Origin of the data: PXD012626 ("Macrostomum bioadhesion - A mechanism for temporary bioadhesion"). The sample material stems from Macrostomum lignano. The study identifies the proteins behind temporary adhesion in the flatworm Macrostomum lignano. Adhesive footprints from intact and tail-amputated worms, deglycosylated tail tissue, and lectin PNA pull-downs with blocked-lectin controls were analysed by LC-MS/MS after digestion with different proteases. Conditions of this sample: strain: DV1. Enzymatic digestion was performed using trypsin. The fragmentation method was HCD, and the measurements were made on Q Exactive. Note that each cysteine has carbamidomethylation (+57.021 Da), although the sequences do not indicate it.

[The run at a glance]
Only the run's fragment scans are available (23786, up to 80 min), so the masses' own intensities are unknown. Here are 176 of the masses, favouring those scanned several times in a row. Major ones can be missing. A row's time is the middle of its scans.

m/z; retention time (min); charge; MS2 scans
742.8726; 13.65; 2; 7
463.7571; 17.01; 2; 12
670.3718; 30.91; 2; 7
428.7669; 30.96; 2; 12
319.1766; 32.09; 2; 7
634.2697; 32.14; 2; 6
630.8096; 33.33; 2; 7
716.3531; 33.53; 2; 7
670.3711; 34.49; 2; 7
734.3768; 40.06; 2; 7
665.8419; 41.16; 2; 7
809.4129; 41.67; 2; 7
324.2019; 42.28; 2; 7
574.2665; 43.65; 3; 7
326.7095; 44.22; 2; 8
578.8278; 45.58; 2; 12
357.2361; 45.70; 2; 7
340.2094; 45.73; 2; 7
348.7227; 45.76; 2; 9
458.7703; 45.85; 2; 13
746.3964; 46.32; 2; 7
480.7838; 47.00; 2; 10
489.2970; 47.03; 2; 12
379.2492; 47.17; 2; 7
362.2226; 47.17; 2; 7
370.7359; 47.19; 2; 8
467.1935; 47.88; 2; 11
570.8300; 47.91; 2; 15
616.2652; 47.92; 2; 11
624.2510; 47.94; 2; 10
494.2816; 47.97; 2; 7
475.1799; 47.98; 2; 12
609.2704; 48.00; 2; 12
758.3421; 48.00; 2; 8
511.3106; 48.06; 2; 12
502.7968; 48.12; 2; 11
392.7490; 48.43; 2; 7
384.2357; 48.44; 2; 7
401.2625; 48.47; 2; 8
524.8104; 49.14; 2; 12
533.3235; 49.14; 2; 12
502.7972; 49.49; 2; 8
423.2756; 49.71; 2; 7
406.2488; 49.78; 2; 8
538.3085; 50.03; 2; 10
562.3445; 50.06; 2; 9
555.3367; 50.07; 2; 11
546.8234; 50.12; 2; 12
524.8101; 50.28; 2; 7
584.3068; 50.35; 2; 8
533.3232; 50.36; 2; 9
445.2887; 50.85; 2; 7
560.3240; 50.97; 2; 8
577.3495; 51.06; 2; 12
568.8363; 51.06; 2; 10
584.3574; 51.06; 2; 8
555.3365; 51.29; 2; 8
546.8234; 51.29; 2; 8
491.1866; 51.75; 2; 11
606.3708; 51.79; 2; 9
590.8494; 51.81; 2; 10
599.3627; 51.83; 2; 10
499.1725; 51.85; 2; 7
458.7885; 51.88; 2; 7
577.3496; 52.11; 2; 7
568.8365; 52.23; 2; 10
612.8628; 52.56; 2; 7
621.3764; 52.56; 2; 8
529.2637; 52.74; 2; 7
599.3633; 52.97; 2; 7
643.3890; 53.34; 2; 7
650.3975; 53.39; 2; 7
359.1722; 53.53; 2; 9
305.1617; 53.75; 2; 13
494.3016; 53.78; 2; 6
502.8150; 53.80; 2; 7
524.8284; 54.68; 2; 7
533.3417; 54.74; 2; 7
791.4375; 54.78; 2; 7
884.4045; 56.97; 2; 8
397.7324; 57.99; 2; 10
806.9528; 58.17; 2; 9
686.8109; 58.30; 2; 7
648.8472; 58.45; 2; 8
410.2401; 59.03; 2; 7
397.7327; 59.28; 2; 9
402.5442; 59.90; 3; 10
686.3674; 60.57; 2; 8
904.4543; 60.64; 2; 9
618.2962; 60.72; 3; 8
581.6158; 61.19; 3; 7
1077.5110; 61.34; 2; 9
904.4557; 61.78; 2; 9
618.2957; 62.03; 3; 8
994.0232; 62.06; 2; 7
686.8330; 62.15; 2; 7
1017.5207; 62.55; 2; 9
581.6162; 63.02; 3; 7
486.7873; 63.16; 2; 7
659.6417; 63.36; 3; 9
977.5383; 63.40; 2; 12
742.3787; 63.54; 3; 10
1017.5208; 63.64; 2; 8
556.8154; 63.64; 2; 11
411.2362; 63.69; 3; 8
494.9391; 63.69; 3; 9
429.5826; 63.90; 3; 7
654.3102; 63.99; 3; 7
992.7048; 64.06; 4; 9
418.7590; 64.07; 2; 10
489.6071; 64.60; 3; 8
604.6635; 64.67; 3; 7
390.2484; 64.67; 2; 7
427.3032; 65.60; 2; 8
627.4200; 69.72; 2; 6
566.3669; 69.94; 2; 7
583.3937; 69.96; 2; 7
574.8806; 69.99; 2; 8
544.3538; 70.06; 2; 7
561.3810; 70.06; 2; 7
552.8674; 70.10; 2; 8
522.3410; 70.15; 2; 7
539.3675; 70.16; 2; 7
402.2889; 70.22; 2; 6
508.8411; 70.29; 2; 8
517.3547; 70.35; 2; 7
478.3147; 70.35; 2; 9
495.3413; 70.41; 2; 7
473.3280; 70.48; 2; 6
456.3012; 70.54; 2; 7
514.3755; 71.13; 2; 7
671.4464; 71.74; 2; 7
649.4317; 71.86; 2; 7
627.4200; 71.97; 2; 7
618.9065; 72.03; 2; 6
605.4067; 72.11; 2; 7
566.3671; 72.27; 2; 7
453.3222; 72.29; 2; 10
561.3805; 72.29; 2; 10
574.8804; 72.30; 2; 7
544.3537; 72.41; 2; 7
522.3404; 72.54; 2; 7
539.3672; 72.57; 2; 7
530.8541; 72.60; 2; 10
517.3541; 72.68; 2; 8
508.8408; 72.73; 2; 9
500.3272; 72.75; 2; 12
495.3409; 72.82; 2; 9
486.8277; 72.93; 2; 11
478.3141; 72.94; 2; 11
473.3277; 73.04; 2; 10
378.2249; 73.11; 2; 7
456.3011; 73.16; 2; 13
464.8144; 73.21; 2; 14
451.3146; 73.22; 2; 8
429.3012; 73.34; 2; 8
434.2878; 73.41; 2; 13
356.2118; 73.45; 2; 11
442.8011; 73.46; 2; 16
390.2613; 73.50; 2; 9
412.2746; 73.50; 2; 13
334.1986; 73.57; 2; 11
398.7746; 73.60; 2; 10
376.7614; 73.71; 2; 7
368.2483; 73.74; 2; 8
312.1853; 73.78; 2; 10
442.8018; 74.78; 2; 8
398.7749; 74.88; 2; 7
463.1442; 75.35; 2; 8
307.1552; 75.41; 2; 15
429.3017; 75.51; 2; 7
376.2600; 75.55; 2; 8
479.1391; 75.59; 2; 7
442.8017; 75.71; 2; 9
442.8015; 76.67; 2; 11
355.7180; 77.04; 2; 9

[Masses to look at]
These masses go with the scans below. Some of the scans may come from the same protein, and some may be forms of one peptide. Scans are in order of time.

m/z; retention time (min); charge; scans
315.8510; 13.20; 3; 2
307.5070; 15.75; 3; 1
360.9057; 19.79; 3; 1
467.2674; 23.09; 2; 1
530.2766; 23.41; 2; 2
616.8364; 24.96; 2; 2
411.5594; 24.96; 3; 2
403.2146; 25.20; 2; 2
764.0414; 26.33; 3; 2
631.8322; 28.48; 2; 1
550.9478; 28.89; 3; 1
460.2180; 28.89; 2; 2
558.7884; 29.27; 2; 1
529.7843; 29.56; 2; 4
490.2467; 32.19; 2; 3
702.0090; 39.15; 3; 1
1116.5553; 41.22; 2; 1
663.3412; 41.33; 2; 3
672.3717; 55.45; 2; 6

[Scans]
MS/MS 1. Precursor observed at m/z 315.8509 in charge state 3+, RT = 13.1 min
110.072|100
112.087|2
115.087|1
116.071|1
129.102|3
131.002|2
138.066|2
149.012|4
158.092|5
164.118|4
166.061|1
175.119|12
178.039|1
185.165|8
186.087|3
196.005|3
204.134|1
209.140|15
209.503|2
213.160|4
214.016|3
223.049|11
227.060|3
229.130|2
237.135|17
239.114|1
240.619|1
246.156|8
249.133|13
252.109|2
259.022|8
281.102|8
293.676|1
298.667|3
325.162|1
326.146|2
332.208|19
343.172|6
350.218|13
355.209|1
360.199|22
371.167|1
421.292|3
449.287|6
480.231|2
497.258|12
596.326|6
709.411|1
Candidate: HVLVHNAR
P(correct): 99%
Alternative assignments: none found
From: 60S ribosomal protein L32 (BOX15_Mlig034390g2, A0A267FIZ6)
Ions assigned: 110.072 (immonium H); 112.087 (immonium R-NH3); 158.092 (y1-NH3); 175.119 (y1); 185.165 (int(VL-CO)); 186.087 (int(NA)); 209.140 (a2); 213.160 (int(VL)); 229.130 (y2-NH3); 237.135 (b2); 240.619 (y4-NH3^2); 246.156 (y2); 249.133 (y4^2); 252.109 (int(HN)); 293.676 (b5^2); 298.667 (y5^2); 332.208 (b3-H2O); 343.172 (y3-NH3); 350.218 (b3); 355.209 (y6^2); 360.199 (y3); 421.292 (a4); 449.287 (b4); 480.231 (y4-NH3); 497.258 (y4); 596.326 (y5); 709.411 (y6)

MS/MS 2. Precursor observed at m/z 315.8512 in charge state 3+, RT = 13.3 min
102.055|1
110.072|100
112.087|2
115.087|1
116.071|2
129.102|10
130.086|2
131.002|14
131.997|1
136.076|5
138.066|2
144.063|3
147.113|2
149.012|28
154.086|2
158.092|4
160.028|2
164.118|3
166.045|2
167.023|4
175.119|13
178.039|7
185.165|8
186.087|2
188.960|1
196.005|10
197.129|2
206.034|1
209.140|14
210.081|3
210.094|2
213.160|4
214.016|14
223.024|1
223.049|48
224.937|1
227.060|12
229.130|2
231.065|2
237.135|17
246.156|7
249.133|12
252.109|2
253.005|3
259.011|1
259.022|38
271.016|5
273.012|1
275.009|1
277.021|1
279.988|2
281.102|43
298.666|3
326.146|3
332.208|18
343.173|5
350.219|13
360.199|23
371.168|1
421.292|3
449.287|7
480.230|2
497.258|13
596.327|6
The same precursor as scan 1 and at about the same time. Shared peaks include that scan's b4, y1, y2, y3, y4, y4^2, y5 and y5^2.
Candidate: HVLVHNAR
P(correct): 99%
Alternative assignments: none found
From: 60S ribosomal protein L32 (BOX15_Mlig034390g2, A0A267FIZ6)
Ions assigned: 110.072 (immonium H); 112.087 (immonium R-NH3); 158.092 (y1-NH3); 175.119 (y1); 185.165 (int(VL-CO)); 186.087 (int(NA)); 209.140 (a2); 213.160 (int(VL)); 229.130 (y2-NH3); 237.135 (b2); 246.156 (y2); 249.133 (y4^2); 252.109 (int(HN)); 298.666 (y5^2); 332.208 (b3-H2O); 343.173 (y3-NH3); 350.219 (b3); 360.199 (y3); 421.292 (a4); 449.287 (b4); 480.230 (y4-NH3); 497.258 (y4); 596.327 (y5)

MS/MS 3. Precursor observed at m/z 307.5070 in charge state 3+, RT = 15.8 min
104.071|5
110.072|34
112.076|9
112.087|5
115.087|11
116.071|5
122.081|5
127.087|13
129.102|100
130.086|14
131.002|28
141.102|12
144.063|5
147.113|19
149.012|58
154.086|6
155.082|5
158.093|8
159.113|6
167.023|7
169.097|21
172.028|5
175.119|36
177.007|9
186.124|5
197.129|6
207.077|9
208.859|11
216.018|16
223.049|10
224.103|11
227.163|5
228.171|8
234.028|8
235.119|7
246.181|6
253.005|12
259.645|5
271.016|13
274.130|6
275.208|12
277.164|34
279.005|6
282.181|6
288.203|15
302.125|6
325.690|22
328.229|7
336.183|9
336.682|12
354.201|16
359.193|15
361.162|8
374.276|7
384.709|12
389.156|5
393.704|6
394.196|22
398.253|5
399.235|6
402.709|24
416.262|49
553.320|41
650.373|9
Candidate: VNGPHQIR
P(correct): 99%
Alternative assignments: none found
From: RING-type domain-containing protein (A0A1I8HXT0)
Ions assigned: 110.072 (immonium H); 112.087 (immonium R-NH3); 158.093 (y1-NH3); 175.119 (y1); 186.124 (a2); 277.164 (y4^2); 288.203 (y2); 325.690 (y5^2); 354.201 (y6^2); 398.253 (y3-H2O); 399.235 (y3-NH3); 402.709 (y7-NH3^2); 416.262 (y3); 553.320 (y4); 650.373 (y5)

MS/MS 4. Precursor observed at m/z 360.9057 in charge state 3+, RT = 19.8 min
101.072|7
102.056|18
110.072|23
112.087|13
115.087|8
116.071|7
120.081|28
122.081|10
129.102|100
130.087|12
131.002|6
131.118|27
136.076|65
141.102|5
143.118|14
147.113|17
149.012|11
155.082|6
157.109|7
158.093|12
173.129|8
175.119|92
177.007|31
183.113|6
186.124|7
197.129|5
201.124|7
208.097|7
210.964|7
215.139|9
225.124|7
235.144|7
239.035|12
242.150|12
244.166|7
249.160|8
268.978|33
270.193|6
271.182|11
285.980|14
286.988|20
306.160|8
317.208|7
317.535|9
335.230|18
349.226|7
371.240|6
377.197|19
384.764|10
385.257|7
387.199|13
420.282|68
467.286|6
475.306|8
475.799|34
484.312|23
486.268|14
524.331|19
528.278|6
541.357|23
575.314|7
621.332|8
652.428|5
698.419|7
Candidate: LQAVKPLRR
P(correct): 99%
Alternative assignments: none found
From: 60S ribosomal protein L32 (BOX15_Mlig034390g2, A0A267FIZ6)
Ions assigned: 101.072 (immonium Q); 112.087 (immonium R-NH3); 157.109 (y1-H2O); 158.093 (y1-NH3); 175.119 (y1); 225.124 (b2-NH3); 242.150 (b2); 271.182 (y4^2); 335.230 (y5^2); 384.764 (y6^2); 420.282 (y7^2); 475.799 (y8-NH3^2); 484.312 (y8^2); 524.331 (y4-NH3); 541.357 (y4); 652.428 (y5-NH3)

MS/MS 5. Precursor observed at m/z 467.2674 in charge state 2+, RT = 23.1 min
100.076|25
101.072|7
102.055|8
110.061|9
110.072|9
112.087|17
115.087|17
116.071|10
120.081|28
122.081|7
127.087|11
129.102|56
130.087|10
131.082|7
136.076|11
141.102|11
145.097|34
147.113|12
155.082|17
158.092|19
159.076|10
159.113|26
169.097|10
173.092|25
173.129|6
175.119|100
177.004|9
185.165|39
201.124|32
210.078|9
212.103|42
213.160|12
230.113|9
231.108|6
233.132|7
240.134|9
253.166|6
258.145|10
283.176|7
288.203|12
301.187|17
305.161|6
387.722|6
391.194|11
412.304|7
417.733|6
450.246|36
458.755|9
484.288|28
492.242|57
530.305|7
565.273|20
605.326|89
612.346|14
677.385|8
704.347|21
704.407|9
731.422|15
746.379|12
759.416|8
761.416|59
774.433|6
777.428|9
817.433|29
Candidate: VLRDQFR
P(correct): 99%
Alternative assignments: none found
From: COesterase domain-containing protein (A0A1I8I8G1)
Ions assigned: 101.072 (immonium Q); 112.087 (immonium R-NH3); 120.081 (immonium F); 158.092 (y1-NH3); 175.119 (y1); 185.165 (a2); 213.160 (b2); 305.161 (y2-NH3); 417.733 (y6^2); 450.246 (y3); 458.755 (prec-NH3^2); 484.288 (b4); 565.273 (y4); 612.346 (b5); 704.347 (y5-NH3); 731.422 (a6); 759.416 (b6); 817.433 (y6-NH3)
Looks chimeric with: ATGVLTTDR (2+), giving 173.092 (b2); 230.113 (b3); 391.194 (y3); 492.242 (y4); 605.326 (y5); 761.416 (y7)

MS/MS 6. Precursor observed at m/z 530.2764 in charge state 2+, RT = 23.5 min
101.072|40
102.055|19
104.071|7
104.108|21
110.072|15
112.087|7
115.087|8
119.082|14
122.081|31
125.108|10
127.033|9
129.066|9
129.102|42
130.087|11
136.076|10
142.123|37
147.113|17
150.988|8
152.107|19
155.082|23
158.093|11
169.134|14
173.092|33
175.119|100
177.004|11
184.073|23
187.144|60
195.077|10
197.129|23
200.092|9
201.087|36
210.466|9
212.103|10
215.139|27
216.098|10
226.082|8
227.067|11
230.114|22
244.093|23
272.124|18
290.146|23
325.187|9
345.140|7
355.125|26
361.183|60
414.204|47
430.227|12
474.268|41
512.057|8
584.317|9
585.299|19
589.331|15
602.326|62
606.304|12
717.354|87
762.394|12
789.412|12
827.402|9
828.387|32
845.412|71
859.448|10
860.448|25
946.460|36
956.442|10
Candidate: LTQDQLADR
P(correct): 99%
Alternative assignments: none found
From: COesterase domain-containing protein (A0A1I8I8G1)
Ions assigned: 101.072 (immonium Q); 112.087 (immonium R-NH3); 158.093 (y1-NH3); 175.119 (y1); 187.144 (a2); 197.129 (b2-H2O); 212.103 (int(TQ-H2O)); 215.139 (b2); 216.098 (int(QD-CO)); 230.114 (int(TQ)); 244.093 (int(QD)); 290.146 (y2); 325.187 (b3-H2O); 345.140 (int(TQD)); 361.183 (y3); 414.204 (y7-H2O^2); 474.268 (y4); 584.317 (y5-H2O); 585.299 (y5-NH3); 602.326 (y5); 717.354 (y6); 827.402 (y7-H2O); 828.387 (y7-NH3); 845.412 (y7); 946.460 (y8)

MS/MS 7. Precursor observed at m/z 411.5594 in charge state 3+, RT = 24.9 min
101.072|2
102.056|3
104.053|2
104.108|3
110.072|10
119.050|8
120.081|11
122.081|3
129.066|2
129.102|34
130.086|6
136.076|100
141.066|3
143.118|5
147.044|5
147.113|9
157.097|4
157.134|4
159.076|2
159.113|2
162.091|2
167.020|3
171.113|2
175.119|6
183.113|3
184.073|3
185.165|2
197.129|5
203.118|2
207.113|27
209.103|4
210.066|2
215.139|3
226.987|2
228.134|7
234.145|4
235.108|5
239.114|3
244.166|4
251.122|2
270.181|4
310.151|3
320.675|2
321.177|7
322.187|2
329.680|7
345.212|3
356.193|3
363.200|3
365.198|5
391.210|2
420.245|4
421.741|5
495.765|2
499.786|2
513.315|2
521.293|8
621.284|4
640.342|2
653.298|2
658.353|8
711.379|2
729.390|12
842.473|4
Candidate: YAGVIAHTVSSK
P(correct): 99%
Alternative assignments: none found
From: 60S ribosomal protein L32 (BOX15_Mlig034390g2, A0A267FIZ6)
Ions assigned: 101.072 (int(AG-CO)); 110.072 (immonium H); 129.066 (int(AG)); 129.102 (y1-H2O); 130.086 (y1-NH3); 136.076 (immonium Y); 147.113 (y1); 157.097 (int(GV)); 207.113 (a2); 209.103 (int(AH)); 228.134 (int(AGV)); 234.145 (y2); 235.108 (b2); 239.114 (int(HT)); 270.181 (int(GVI)); 310.151 (int(AHT)); 320.675 (y6-H2O^2); 321.177 (y3); 322.187 (int(IAH)); 329.680 (y6^2); 356.193 (y7-H2O^2); 365.198 (y7^2); 420.245 (y4); 421.741 (y8^2); 499.786 (y10^2); 521.293 (y5); 640.342 (y6-H2O); 658.353 (y6); 711.379 (y7-H2O); 729.390 (y7); 842.473 (y8)

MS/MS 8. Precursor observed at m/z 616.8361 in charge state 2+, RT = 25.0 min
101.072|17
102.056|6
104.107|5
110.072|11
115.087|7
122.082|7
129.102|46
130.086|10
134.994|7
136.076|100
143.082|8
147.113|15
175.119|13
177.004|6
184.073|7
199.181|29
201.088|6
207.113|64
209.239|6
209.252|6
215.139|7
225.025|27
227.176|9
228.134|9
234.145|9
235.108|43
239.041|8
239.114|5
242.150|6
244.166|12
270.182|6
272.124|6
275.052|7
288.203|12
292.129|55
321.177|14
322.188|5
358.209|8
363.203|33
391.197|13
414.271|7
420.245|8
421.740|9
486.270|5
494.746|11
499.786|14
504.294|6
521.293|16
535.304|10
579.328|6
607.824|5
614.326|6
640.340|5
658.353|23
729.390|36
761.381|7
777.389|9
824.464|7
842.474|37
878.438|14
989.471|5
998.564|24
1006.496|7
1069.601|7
The same neutral mass as scan 7, in a different charge state and at about the same time. Recurring here: that scan's y3, y4, y5, y6, y7, y8, y8^2 and y10^2.
Candidate: YAGVIAHTVSSK
P(correct): 99%
Alternative assignments: none found
From: 60S ribosomal protein L32 (BOX15_Mlig034390g2, A0A267FIZ6)
Ions assigned: 110.072 (immonium H); 129.102 (y1-H2O); 130.086 (y1-NH3); 136.076 (immonium Y); 147.113 (y1); 207.113 (a2); 228.134 (int(AGV)); 234.145 (y2); 235.108 (b2); 239.114 (int(HT)); 270.182 (int(GVI)); 292.129 (b3); 321.177 (y3); 322.188 (int(IAH)); 363.203 (a4); 391.197 (b4); 420.245 (y4); 421.740 (y8^2); 486.270 (b5-H2O); 499.786 (y10^2); 521.293 (y5); 535.304 (y11^2); 607.824 (prec-H2O^2); 640.340 (y6-H2O); 658.353 (y6); 729.390 (y7); 824.464 (y8-H2O); 842.474 (y8); 998.564 (y10); 1069.601 (y11)

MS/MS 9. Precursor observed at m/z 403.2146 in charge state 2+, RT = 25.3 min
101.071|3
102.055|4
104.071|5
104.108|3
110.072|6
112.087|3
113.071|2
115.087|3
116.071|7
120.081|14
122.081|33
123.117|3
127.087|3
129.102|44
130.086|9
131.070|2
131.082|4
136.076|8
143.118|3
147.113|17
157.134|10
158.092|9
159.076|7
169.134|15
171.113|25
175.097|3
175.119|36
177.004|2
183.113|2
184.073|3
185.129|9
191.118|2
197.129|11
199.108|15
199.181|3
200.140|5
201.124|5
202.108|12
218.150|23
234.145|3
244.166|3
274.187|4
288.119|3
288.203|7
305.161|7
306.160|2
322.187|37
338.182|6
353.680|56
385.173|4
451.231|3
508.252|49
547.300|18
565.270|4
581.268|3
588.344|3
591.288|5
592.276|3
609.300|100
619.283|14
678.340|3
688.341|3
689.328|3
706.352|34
Candidate: VPTGEFR
P(correct): 99%
Alternative assignments: none found
From: COesterase domain-containing protein (A0A1I8I8G1)
Ions assigned: 102.055 (immonium E); 112.087 (immonium R-NH3); 120.081 (immonium F); 131.082 (int(TG-CO)); 158.092 (y1-NH3); 159.076 (int(TG)); 169.134 (a2); 171.113 (int(PT-CO)); 175.119 (y1); 197.129 (b2); 199.108 (int(PT)); 288.119 (int(TGE)); 305.161 (y2-NH3); 322.187 (y2); 353.680 (y6^2); 385.173 (int(PTGE)); 451.231 (y3); 508.252 (y4); 591.288 (y5-H2O); 592.276 (y5-NH3); 609.300 (y5); 688.341 (y6-H2O); 689.328 (y6-NH3); 706.352 (y6)

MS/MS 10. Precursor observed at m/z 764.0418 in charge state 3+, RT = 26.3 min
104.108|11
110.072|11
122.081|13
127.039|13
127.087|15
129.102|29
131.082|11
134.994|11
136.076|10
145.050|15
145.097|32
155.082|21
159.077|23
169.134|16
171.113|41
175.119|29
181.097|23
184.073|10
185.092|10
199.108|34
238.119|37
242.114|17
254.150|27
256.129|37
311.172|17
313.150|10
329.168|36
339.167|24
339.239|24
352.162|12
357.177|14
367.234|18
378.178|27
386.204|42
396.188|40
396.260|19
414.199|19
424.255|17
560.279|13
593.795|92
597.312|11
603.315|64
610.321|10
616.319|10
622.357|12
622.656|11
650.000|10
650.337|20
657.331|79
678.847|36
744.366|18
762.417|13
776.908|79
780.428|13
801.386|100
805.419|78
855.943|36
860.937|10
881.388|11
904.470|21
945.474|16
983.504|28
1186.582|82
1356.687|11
Candidate: not identified

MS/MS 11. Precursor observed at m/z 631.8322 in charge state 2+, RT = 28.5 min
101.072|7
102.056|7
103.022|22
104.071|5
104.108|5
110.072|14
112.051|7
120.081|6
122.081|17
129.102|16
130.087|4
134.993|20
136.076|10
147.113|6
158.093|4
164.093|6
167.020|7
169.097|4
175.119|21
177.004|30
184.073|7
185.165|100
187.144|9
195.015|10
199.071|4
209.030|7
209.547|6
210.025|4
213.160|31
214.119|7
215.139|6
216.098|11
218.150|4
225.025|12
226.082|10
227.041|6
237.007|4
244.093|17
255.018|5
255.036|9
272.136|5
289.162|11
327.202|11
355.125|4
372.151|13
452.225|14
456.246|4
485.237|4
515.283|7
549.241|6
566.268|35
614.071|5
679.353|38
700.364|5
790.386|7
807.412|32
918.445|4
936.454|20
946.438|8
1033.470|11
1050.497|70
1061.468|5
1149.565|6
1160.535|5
Candidate: LVNEQLNYNR
P(correct): 99%
Alternative assignments: none found
From: COesterase domain-containing protein (A0A1I8I8G1)
Ions assigned: 101.072 (immonium Q); 102.056 (immonium E); 136.076 (immonium Y); 158.093 (y1-NH3); 175.119 (y1); 185.165 (a2); 213.160 (b2); 214.119 (int(VN)); 216.098 (int(NE-CO)); 226.082 (int(NE-H2O)); 244.093 (int(NE)); 272.136 (y2-NH3); 289.162 (y2); 327.202 (b3); 372.151 (int(NEQ)); 452.225 (y3); 456.246 (b4); 485.237 (int(NEQL)); 549.241 (y4-NH3); 566.268 (y4); 679.353 (y5); 790.386 (y6-NH3); 807.412 (y6); 918.445 (y7-H2O); 936.454 (y7); 1033.470 (y8-NH3); 1050.497 (y8); 1149.565 (y9)

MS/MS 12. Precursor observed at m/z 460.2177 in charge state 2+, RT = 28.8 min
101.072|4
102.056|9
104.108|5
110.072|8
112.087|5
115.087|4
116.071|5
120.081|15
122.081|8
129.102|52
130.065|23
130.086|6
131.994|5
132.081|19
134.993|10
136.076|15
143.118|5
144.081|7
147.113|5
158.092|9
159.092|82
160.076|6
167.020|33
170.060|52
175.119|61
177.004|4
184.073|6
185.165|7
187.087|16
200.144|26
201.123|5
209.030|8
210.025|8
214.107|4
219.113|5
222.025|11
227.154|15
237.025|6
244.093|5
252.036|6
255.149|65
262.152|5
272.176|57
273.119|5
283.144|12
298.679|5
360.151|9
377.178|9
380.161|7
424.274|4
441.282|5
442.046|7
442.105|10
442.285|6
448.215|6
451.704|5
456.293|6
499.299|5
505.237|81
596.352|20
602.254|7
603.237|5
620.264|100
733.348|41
Candidate: WLDGASDR
P(correct): 99%
Alternative assignments: none found
From: COesterase domain-containing protein (A0A1I8I8G1)
Ions assigned: 112.087 (immonium R-NH3); 158.092 (y1-NH3); 159.092 (immonium W); 175.119 (y1); 244.093 (int(DGA)); 272.176 (a2); 273.119 (y2-NH3); 360.151 (y3-NH3); 377.178 (y3); 448.215 (y4); 451.704 (prec-NH3^2); 505.237 (y5); 602.254 (y6-H2O); 603.237 (y6-NH3); 620.264 (y6); 733.348 (y7)

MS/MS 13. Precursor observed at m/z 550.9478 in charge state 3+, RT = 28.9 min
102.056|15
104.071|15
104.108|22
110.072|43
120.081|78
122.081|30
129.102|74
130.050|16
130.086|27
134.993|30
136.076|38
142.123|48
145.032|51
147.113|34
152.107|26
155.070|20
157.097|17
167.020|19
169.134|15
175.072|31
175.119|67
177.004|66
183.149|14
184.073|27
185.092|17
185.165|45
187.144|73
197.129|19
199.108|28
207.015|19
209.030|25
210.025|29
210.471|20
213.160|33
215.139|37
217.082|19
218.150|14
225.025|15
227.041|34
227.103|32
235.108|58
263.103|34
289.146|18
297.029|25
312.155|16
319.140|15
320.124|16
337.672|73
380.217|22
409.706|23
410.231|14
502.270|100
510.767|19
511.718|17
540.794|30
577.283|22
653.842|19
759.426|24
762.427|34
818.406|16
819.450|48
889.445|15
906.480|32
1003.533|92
Candidate: LTDFGNPSGPAQYKR
P(correct): 90%
Alternative assignments: none found
From: COesterase domain-containing protein (A0A1I8I8G1)
Ions assigned: 120.081 (immonium F); 136.076 (immonium Y); 175.119 (y1); 187.144 (a2); 197.129 (b2-H2O); 215.139 (b2); 312.155 (b3-H2O); 319.140 (int(FGN)); 320.124 (int(DFG)); 410.231 (y7^2); 502.270 (y9^2); 762.427 (y6); 819.450 (y7); 889.445 (y8-NH3); 906.480 (y8); 1003.533 (y9)

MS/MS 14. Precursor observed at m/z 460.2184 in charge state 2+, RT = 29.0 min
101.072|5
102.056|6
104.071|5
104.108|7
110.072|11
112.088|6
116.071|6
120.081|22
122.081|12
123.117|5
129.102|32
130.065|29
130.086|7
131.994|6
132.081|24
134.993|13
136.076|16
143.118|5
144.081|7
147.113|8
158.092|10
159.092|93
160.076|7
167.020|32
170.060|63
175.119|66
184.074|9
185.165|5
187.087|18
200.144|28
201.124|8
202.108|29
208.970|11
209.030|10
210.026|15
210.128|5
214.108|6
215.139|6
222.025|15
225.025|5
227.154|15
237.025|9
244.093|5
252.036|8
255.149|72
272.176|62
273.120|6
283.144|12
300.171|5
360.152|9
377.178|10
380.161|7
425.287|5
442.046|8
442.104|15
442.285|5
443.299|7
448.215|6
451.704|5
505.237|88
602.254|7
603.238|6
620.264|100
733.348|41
The same precursor as scan 12 and at about the same time. Shared peaks include scan 12's y1, y3, y4, y5, y6 and y7.
Candidate: WLDGASDR
P(correct): 99%
Alternative assignments: none found
From: COesterase domain-containing protein (A0A1I8I8G1)
Ions assigned: 112.088 (immonium R-NH3); 158.092 (y1-NH3); 159.092 (immonium W); 175.119 (y1); 244.093 (int(DGA)); 272.176 (a2); 273.120 (y2-NH3); 300.171 (b2); 360.152 (y3-NH3); 377.178 (y3); 448.215 (y4); 451.704 (prec-NH3^2); 505.237 (y5); 602.254 (y6-H2O); 603.238 (y6-NH3); 620.264 (y6); 733.348 (y7)

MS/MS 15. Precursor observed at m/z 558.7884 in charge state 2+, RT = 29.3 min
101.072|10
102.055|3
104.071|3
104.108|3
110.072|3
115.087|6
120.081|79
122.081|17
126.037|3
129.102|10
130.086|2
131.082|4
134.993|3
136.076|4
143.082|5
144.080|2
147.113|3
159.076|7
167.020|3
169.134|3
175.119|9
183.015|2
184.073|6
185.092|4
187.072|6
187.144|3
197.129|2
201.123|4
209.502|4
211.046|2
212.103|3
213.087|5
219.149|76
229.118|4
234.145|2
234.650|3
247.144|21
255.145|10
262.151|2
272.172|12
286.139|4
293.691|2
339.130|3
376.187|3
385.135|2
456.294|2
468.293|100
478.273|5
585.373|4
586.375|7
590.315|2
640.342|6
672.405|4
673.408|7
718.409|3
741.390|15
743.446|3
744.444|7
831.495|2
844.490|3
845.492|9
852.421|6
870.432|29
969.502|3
Candidate: FVETGDPVPR
P(correct): 99%
Alternative assignments: none found
From: COesterase domain-containing protein (A0A1I8I8G1)
Ions assigned: 102.055 (immonium E); 120.081 (immonium F); 131.082 (int(TG-CO)); 159.076 (int(TG)); 169.134 (int(PV-CO)); 175.119 (y1); 185.092 (int(DP-CO)); 197.129 (int(PV)); 201.123 (int(VE-CO)); 213.087 (int(DP)); 219.149 (a2); 229.118 (int(VE)); 247.144 (b2); 255.145 (y2-NH3); 272.172 (y2); 376.187 (b3); 468.293 (y4); 640.342 (y6); 741.390 (y7); 852.421 (y8-H2O); 870.432 (y8); 969.502 (y9)
Looks chimeric with: AAQTASPLLSR (2+), giving 143.082 (b2); 262.151 (y2); 585.373 (y5); 672.405 (y6); 743.446 (y7); 844.490 (y8)

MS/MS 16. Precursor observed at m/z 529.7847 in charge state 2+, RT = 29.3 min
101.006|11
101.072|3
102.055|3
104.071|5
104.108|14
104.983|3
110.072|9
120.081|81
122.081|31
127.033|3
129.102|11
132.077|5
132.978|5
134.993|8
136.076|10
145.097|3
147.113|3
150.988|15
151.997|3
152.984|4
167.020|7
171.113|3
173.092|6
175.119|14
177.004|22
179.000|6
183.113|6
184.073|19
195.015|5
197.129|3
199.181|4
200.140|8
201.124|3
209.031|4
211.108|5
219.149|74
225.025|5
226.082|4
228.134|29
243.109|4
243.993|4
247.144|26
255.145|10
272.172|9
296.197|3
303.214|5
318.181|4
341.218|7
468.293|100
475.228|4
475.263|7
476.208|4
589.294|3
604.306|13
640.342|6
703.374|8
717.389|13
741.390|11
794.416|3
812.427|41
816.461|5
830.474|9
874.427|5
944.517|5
Candidate: FVATGDPVPR
P(correct): 99%
Alternative assignments: none found
From: a variant or close relative of COesterase domain-containing protein (A0A1I8I8G1)
Ions assigned: 120.081 (immonium F); 145.097 (int(AT-CO)); 171.113 (int(VA)); 173.092 (int(AT)); 175.119 (y1); 197.129 (int(PV)); 219.149 (a2); 247.144 (b2); 255.145 (y2-NH3); 272.172 (y2); 318.181 (b3); 468.293 (y4); 640.342 (y6); 741.390 (y7); 794.416 (y8-H2O); 812.427 (y8)

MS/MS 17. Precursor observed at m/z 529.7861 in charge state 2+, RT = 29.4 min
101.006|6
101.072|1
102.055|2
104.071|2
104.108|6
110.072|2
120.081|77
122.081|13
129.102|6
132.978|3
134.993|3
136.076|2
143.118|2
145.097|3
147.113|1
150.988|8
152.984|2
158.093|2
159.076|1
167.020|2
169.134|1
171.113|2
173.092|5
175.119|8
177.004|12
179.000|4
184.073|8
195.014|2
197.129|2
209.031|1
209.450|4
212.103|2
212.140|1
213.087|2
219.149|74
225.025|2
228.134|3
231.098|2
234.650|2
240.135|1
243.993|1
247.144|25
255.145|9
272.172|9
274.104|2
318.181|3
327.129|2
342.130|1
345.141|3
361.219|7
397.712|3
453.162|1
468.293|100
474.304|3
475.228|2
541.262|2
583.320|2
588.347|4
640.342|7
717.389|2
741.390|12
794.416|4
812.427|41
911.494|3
Same precursor as scan 16 and at about the same time. Shared peaks include scan 16's b2, b3, y1, y2, y4, y6, y7 and y8.
Candidate: FVATGDPVPR
P(correct): 99%
Alternative assignments: none found
From: a variant or close relative of COesterase domain-containing protein (A0A1I8I8G1)
Ions assigned: 120.081 (immonium F); 143.118 (int(VA-CO)); 145.097 (int(AT-CO)); 158.093 (y1-NH3); 159.076 (int(TG)); 169.134 (int(PV-CO)); 171.113 (int(VA)); 173.092 (int(AT)); 175.119 (y1); 197.129 (int(PV)); 213.087 (int(DP)); 219.149 (a2); 247.144 (b2); 255.145 (y2-NH3); 272.172 (y2); 274.104 (int(TGD)); 318.181 (b3); 345.141 (int(ATGD)); 397.712 (y8-H2O^2); 468.293 (y4); 583.320 (y5); 640.342 (y6); 741.390 (y7); 794.416 (y8-H2O); 812.427 (y8); 911.494 (y9)

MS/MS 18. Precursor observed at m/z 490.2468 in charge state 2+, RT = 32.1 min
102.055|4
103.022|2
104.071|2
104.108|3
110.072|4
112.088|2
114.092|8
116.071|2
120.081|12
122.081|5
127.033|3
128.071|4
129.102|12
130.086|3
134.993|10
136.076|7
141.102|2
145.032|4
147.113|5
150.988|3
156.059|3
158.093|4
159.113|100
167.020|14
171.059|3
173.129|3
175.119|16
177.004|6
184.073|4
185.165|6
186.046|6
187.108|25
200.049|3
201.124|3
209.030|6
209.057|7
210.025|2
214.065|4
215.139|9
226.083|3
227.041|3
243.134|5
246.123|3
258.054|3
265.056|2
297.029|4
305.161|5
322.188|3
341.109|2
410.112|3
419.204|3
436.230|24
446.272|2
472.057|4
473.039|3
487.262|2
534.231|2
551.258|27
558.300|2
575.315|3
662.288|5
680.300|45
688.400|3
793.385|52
Candidate: SVIEDNFR
P(correct): 99%
Alternative assignments: none found
From: a variant or close relative of COesterase domain-containing protein (A0A1I8I8G1)
Ions assigned: 102.055 (immonium E); 112.088 (immonium R-NH3); 120.081 (immonium F); 158.093 (y1-NH3); 159.113 (a2); 175.119 (y1); 187.108 (b2); 215.139 (int(IE-CO)); 243.134 (int(IE)); 305.161 (y2-NH3); 322.188 (y2); 419.204 (y3-NH3); 436.230 (y3); 534.231 (y4-NH3); 551.258 (y4); 662.288 (y5-H2O); 680.300 (y5); 793.385 (y6)

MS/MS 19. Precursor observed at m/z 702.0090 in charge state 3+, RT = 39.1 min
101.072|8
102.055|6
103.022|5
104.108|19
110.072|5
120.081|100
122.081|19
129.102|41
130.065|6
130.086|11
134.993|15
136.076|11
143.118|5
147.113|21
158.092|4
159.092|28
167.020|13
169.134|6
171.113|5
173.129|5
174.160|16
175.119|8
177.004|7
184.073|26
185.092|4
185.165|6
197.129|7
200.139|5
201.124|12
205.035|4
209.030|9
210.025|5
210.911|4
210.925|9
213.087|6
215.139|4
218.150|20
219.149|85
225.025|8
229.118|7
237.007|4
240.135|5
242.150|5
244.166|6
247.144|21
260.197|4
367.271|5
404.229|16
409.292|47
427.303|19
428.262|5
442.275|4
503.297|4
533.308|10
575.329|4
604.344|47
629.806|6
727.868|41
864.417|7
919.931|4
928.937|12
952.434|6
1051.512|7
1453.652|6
Candidate: FVETGDPVPRDEEEVWAK via the M+1 peak
P(correct): 90%
Alternative assignments: none found
From: COesterase domain-containing protein (A0A1I8I8G1)
Ions assigned: 102.055 (immonium E); 120.081 (immonium F); 129.102 (y1-H2O); 130.086 (y1-NH3); 147.113 (y1); 159.092 (immonium W); 169.134 (int(PV-CO)); 185.092 (int(DP-CO)); 197.129 (int(PV)); 200.139 (y2-H2O); 201.124 (y2-NH3); 213.087 (int(DP)); 218.150 (y2); 219.149 (a2); 229.118 (int(VE)); 247.144 (b2); 404.229 (y3); 503.297 (y4); 629.806 (y10^2); 727.868 (y12^2); 864.417 (y15^2); 919.931 (y16-H2O^2); 928.937 (y16^2); 1453.652 (b13-H2O)

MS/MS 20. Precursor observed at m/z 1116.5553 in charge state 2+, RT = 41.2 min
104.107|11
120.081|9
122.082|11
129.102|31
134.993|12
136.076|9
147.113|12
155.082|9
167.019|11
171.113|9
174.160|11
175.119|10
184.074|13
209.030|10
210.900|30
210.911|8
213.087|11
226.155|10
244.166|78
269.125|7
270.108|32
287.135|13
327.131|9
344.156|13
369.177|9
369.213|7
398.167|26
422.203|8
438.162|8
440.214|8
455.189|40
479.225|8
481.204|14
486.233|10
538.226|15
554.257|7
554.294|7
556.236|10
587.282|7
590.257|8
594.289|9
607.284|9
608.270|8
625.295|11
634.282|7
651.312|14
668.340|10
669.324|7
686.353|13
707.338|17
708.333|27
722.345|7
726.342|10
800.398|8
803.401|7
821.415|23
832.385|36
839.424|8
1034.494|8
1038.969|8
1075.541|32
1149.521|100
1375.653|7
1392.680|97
Candidate: AVGPDGQTIPGYPATVNAYDPK via the M+1 peak
P(correct): 90%
Alternative assignments: none found
From: RING-type domain-containing protein (A0A1I8HXT0)
Ions assigned: 129.102 (y1-H2O); 136.076 (immonium Y); 147.113 (y1); 171.113 (b2); 226.155 (y2-H2O); 244.166 (y2); 269.125 (int(GQT-H2O)); 270.108 (int(GPD)); 287.135 (int(GQT)); 327.131 (int(GPDG)); 369.177 (int(VGPD)); 369.213 (int(TIPG)); 398.167 (int(PDGQ)); 422.203 (b5-H2O); 440.214 (b5); 479.225 (b6-H2O); 486.233 (int(PGYPA)); 554.294 (int(PATVNA)); 587.282 (int(PGYPAT)); 607.284 (b7-H2O); 608.270 (b7-NH3); 625.295 (b7); 707.338 (y6); 708.333 (b8-H2O); 726.342 (b8); 821.415 (b9-H2O); 839.424 (b9); 1075.541 (y10); 1375.653 (y13-NH3); 1392.680 (y13)

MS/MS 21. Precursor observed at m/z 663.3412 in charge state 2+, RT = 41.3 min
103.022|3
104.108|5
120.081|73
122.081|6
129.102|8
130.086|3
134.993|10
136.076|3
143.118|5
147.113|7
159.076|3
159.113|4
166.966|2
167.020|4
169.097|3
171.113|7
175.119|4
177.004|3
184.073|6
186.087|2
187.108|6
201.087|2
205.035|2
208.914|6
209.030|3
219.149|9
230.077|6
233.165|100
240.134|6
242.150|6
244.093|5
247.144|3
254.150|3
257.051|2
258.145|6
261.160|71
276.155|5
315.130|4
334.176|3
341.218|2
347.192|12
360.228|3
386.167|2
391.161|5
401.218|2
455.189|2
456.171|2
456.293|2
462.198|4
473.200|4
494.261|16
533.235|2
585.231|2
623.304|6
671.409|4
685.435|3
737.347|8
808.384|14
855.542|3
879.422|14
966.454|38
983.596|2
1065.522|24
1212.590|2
Candidate: LFVSAANEFAEK
P(correct): 99%
Alternative assignments: none found
From: COesterase domain-containing protein (A0A1I8I8G1)
Ions assigned: 120.081 (immonium F); 129.102 (y1-H2O); 130.086 (y1-NH3); 147.113 (y1); 159.076 (int(SA)); 159.113 (int(VS-CO)); 169.097 (int(VS-H2O)); 186.087 (int(AN)); 187.108 (int(VS)); 201.087 (int(AE)); 219.149 (int(FV-CO)); 233.165 (a2); 244.093 (int(NE)); 247.144 (int(FV)); 258.145 (y2-H2O); 261.160 (b2); 276.155 (y2); 315.130 (int(ANE)); 334.176 (int(FVS)); 347.192 (y3); 360.228 (b3); 386.167 (int(AANE)); 391.161 (int(NEF)); 462.198 (int(ANEF)); 494.261 (y4); 623.304 (y5); 737.347 (y6); 808.384 (y7); 879.422 (y8); 966.454 (y9); 1065.522 (y10); 1212.590 (y11)

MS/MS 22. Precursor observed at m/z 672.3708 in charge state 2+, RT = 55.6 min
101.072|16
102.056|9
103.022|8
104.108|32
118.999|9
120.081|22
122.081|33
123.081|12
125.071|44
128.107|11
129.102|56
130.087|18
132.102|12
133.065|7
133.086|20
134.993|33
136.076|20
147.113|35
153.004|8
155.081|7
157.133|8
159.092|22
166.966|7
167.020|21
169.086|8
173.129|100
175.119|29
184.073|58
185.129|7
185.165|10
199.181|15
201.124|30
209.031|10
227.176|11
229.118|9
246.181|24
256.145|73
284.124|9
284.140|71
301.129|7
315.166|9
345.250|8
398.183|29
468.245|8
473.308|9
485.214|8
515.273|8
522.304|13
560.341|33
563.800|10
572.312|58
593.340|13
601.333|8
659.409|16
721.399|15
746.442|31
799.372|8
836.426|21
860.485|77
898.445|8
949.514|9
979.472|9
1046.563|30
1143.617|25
Candidate: unknown

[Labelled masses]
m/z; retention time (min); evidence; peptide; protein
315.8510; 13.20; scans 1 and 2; HVLVHNAR; 60S ribosomal protein L32 (A0A267FIZ6)
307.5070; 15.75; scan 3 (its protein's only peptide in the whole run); VNGPHQIR; RING-type domain-containing protein (A0A1I8HXT0) (rests on one peptide)
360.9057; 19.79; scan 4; LQAVKPLRR; 60S ribosomal protein L32 (A0A267FIZ6)
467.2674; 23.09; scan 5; VLRDQFR; COesterase domain-containing protein (A0A1I8I8G1)
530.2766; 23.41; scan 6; LTQDQLADR; COesterase domain-containing protein (A0A1I8I8G1)
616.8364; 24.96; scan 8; YAGVIAHTVSSK; 60S ribosomal protein L32 (A0A267FIZ6)
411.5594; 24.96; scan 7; YAGVIAHTVSSK; 60S ribosomal protein L32 (A0A267FIZ6)
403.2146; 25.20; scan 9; VPTGEFR; COesterase domain-containing protein (A0A1I8I8G1)
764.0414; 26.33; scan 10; not assigned; -
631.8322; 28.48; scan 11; LVNEQLNYNR; COesterase domain-containing protein (A0A1I8I8G1)
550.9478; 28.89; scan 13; LTDFGNPSGPAQYKR; COesterase domain-containing protein (A0A1I8I8G1)
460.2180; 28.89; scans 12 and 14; WLDGASDR; COesterase domain-containing protein (A0A1I8I8G1)
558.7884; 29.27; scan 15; FVETGDPVPR; COesterase domain-containing protein (A0A1I8I8G1)
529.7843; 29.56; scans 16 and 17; FVATGDPVPR; a variant or close relative of COesterase domain-containing protein (A0A1I8I8G1)
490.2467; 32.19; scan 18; SVIEDNFR; a variant or close relative of COesterase domain-containing protein (A0A1I8I8G1)
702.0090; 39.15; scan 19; FVETGDPVPRDEEEVWAK via the M+1 peak; COesterase domain-containing protein (A0A1I8I8G1)
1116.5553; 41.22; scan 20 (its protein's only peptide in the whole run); AVGPDGQTIPGYPATVNAYDPK via the M+1 peak; RING-type domain-containing protein (A0A1I8HXT0) (rests on one peptide)
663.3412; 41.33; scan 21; LFVSAANEFAEK; COesterase domain-containing protein (A0A1I8I8G1)
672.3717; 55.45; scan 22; not assigned; -

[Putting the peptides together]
- Scans 1, 2, 4, 7 and 8: 3 peptides of 60S ribosomal protein L32 (BOX15_Mlig034390g2, A0A267FIZ6). These scans cover residues 3-11, 78-85 and 97-108 of its 138 residues.
- Scans 3 and 20: 2 peptides of RING-type domain-containing protein (A0A1I8HXT0). These scans cover residues 774-803 of its 2541 residues.
- Scans 5, 6, 9, 11, 12, 13, 14, 15, 16, 17, 18, 19 and 21: 11 peptides of COesterase domain-containing protein (A0A1I8I8G1) or of its close relatives.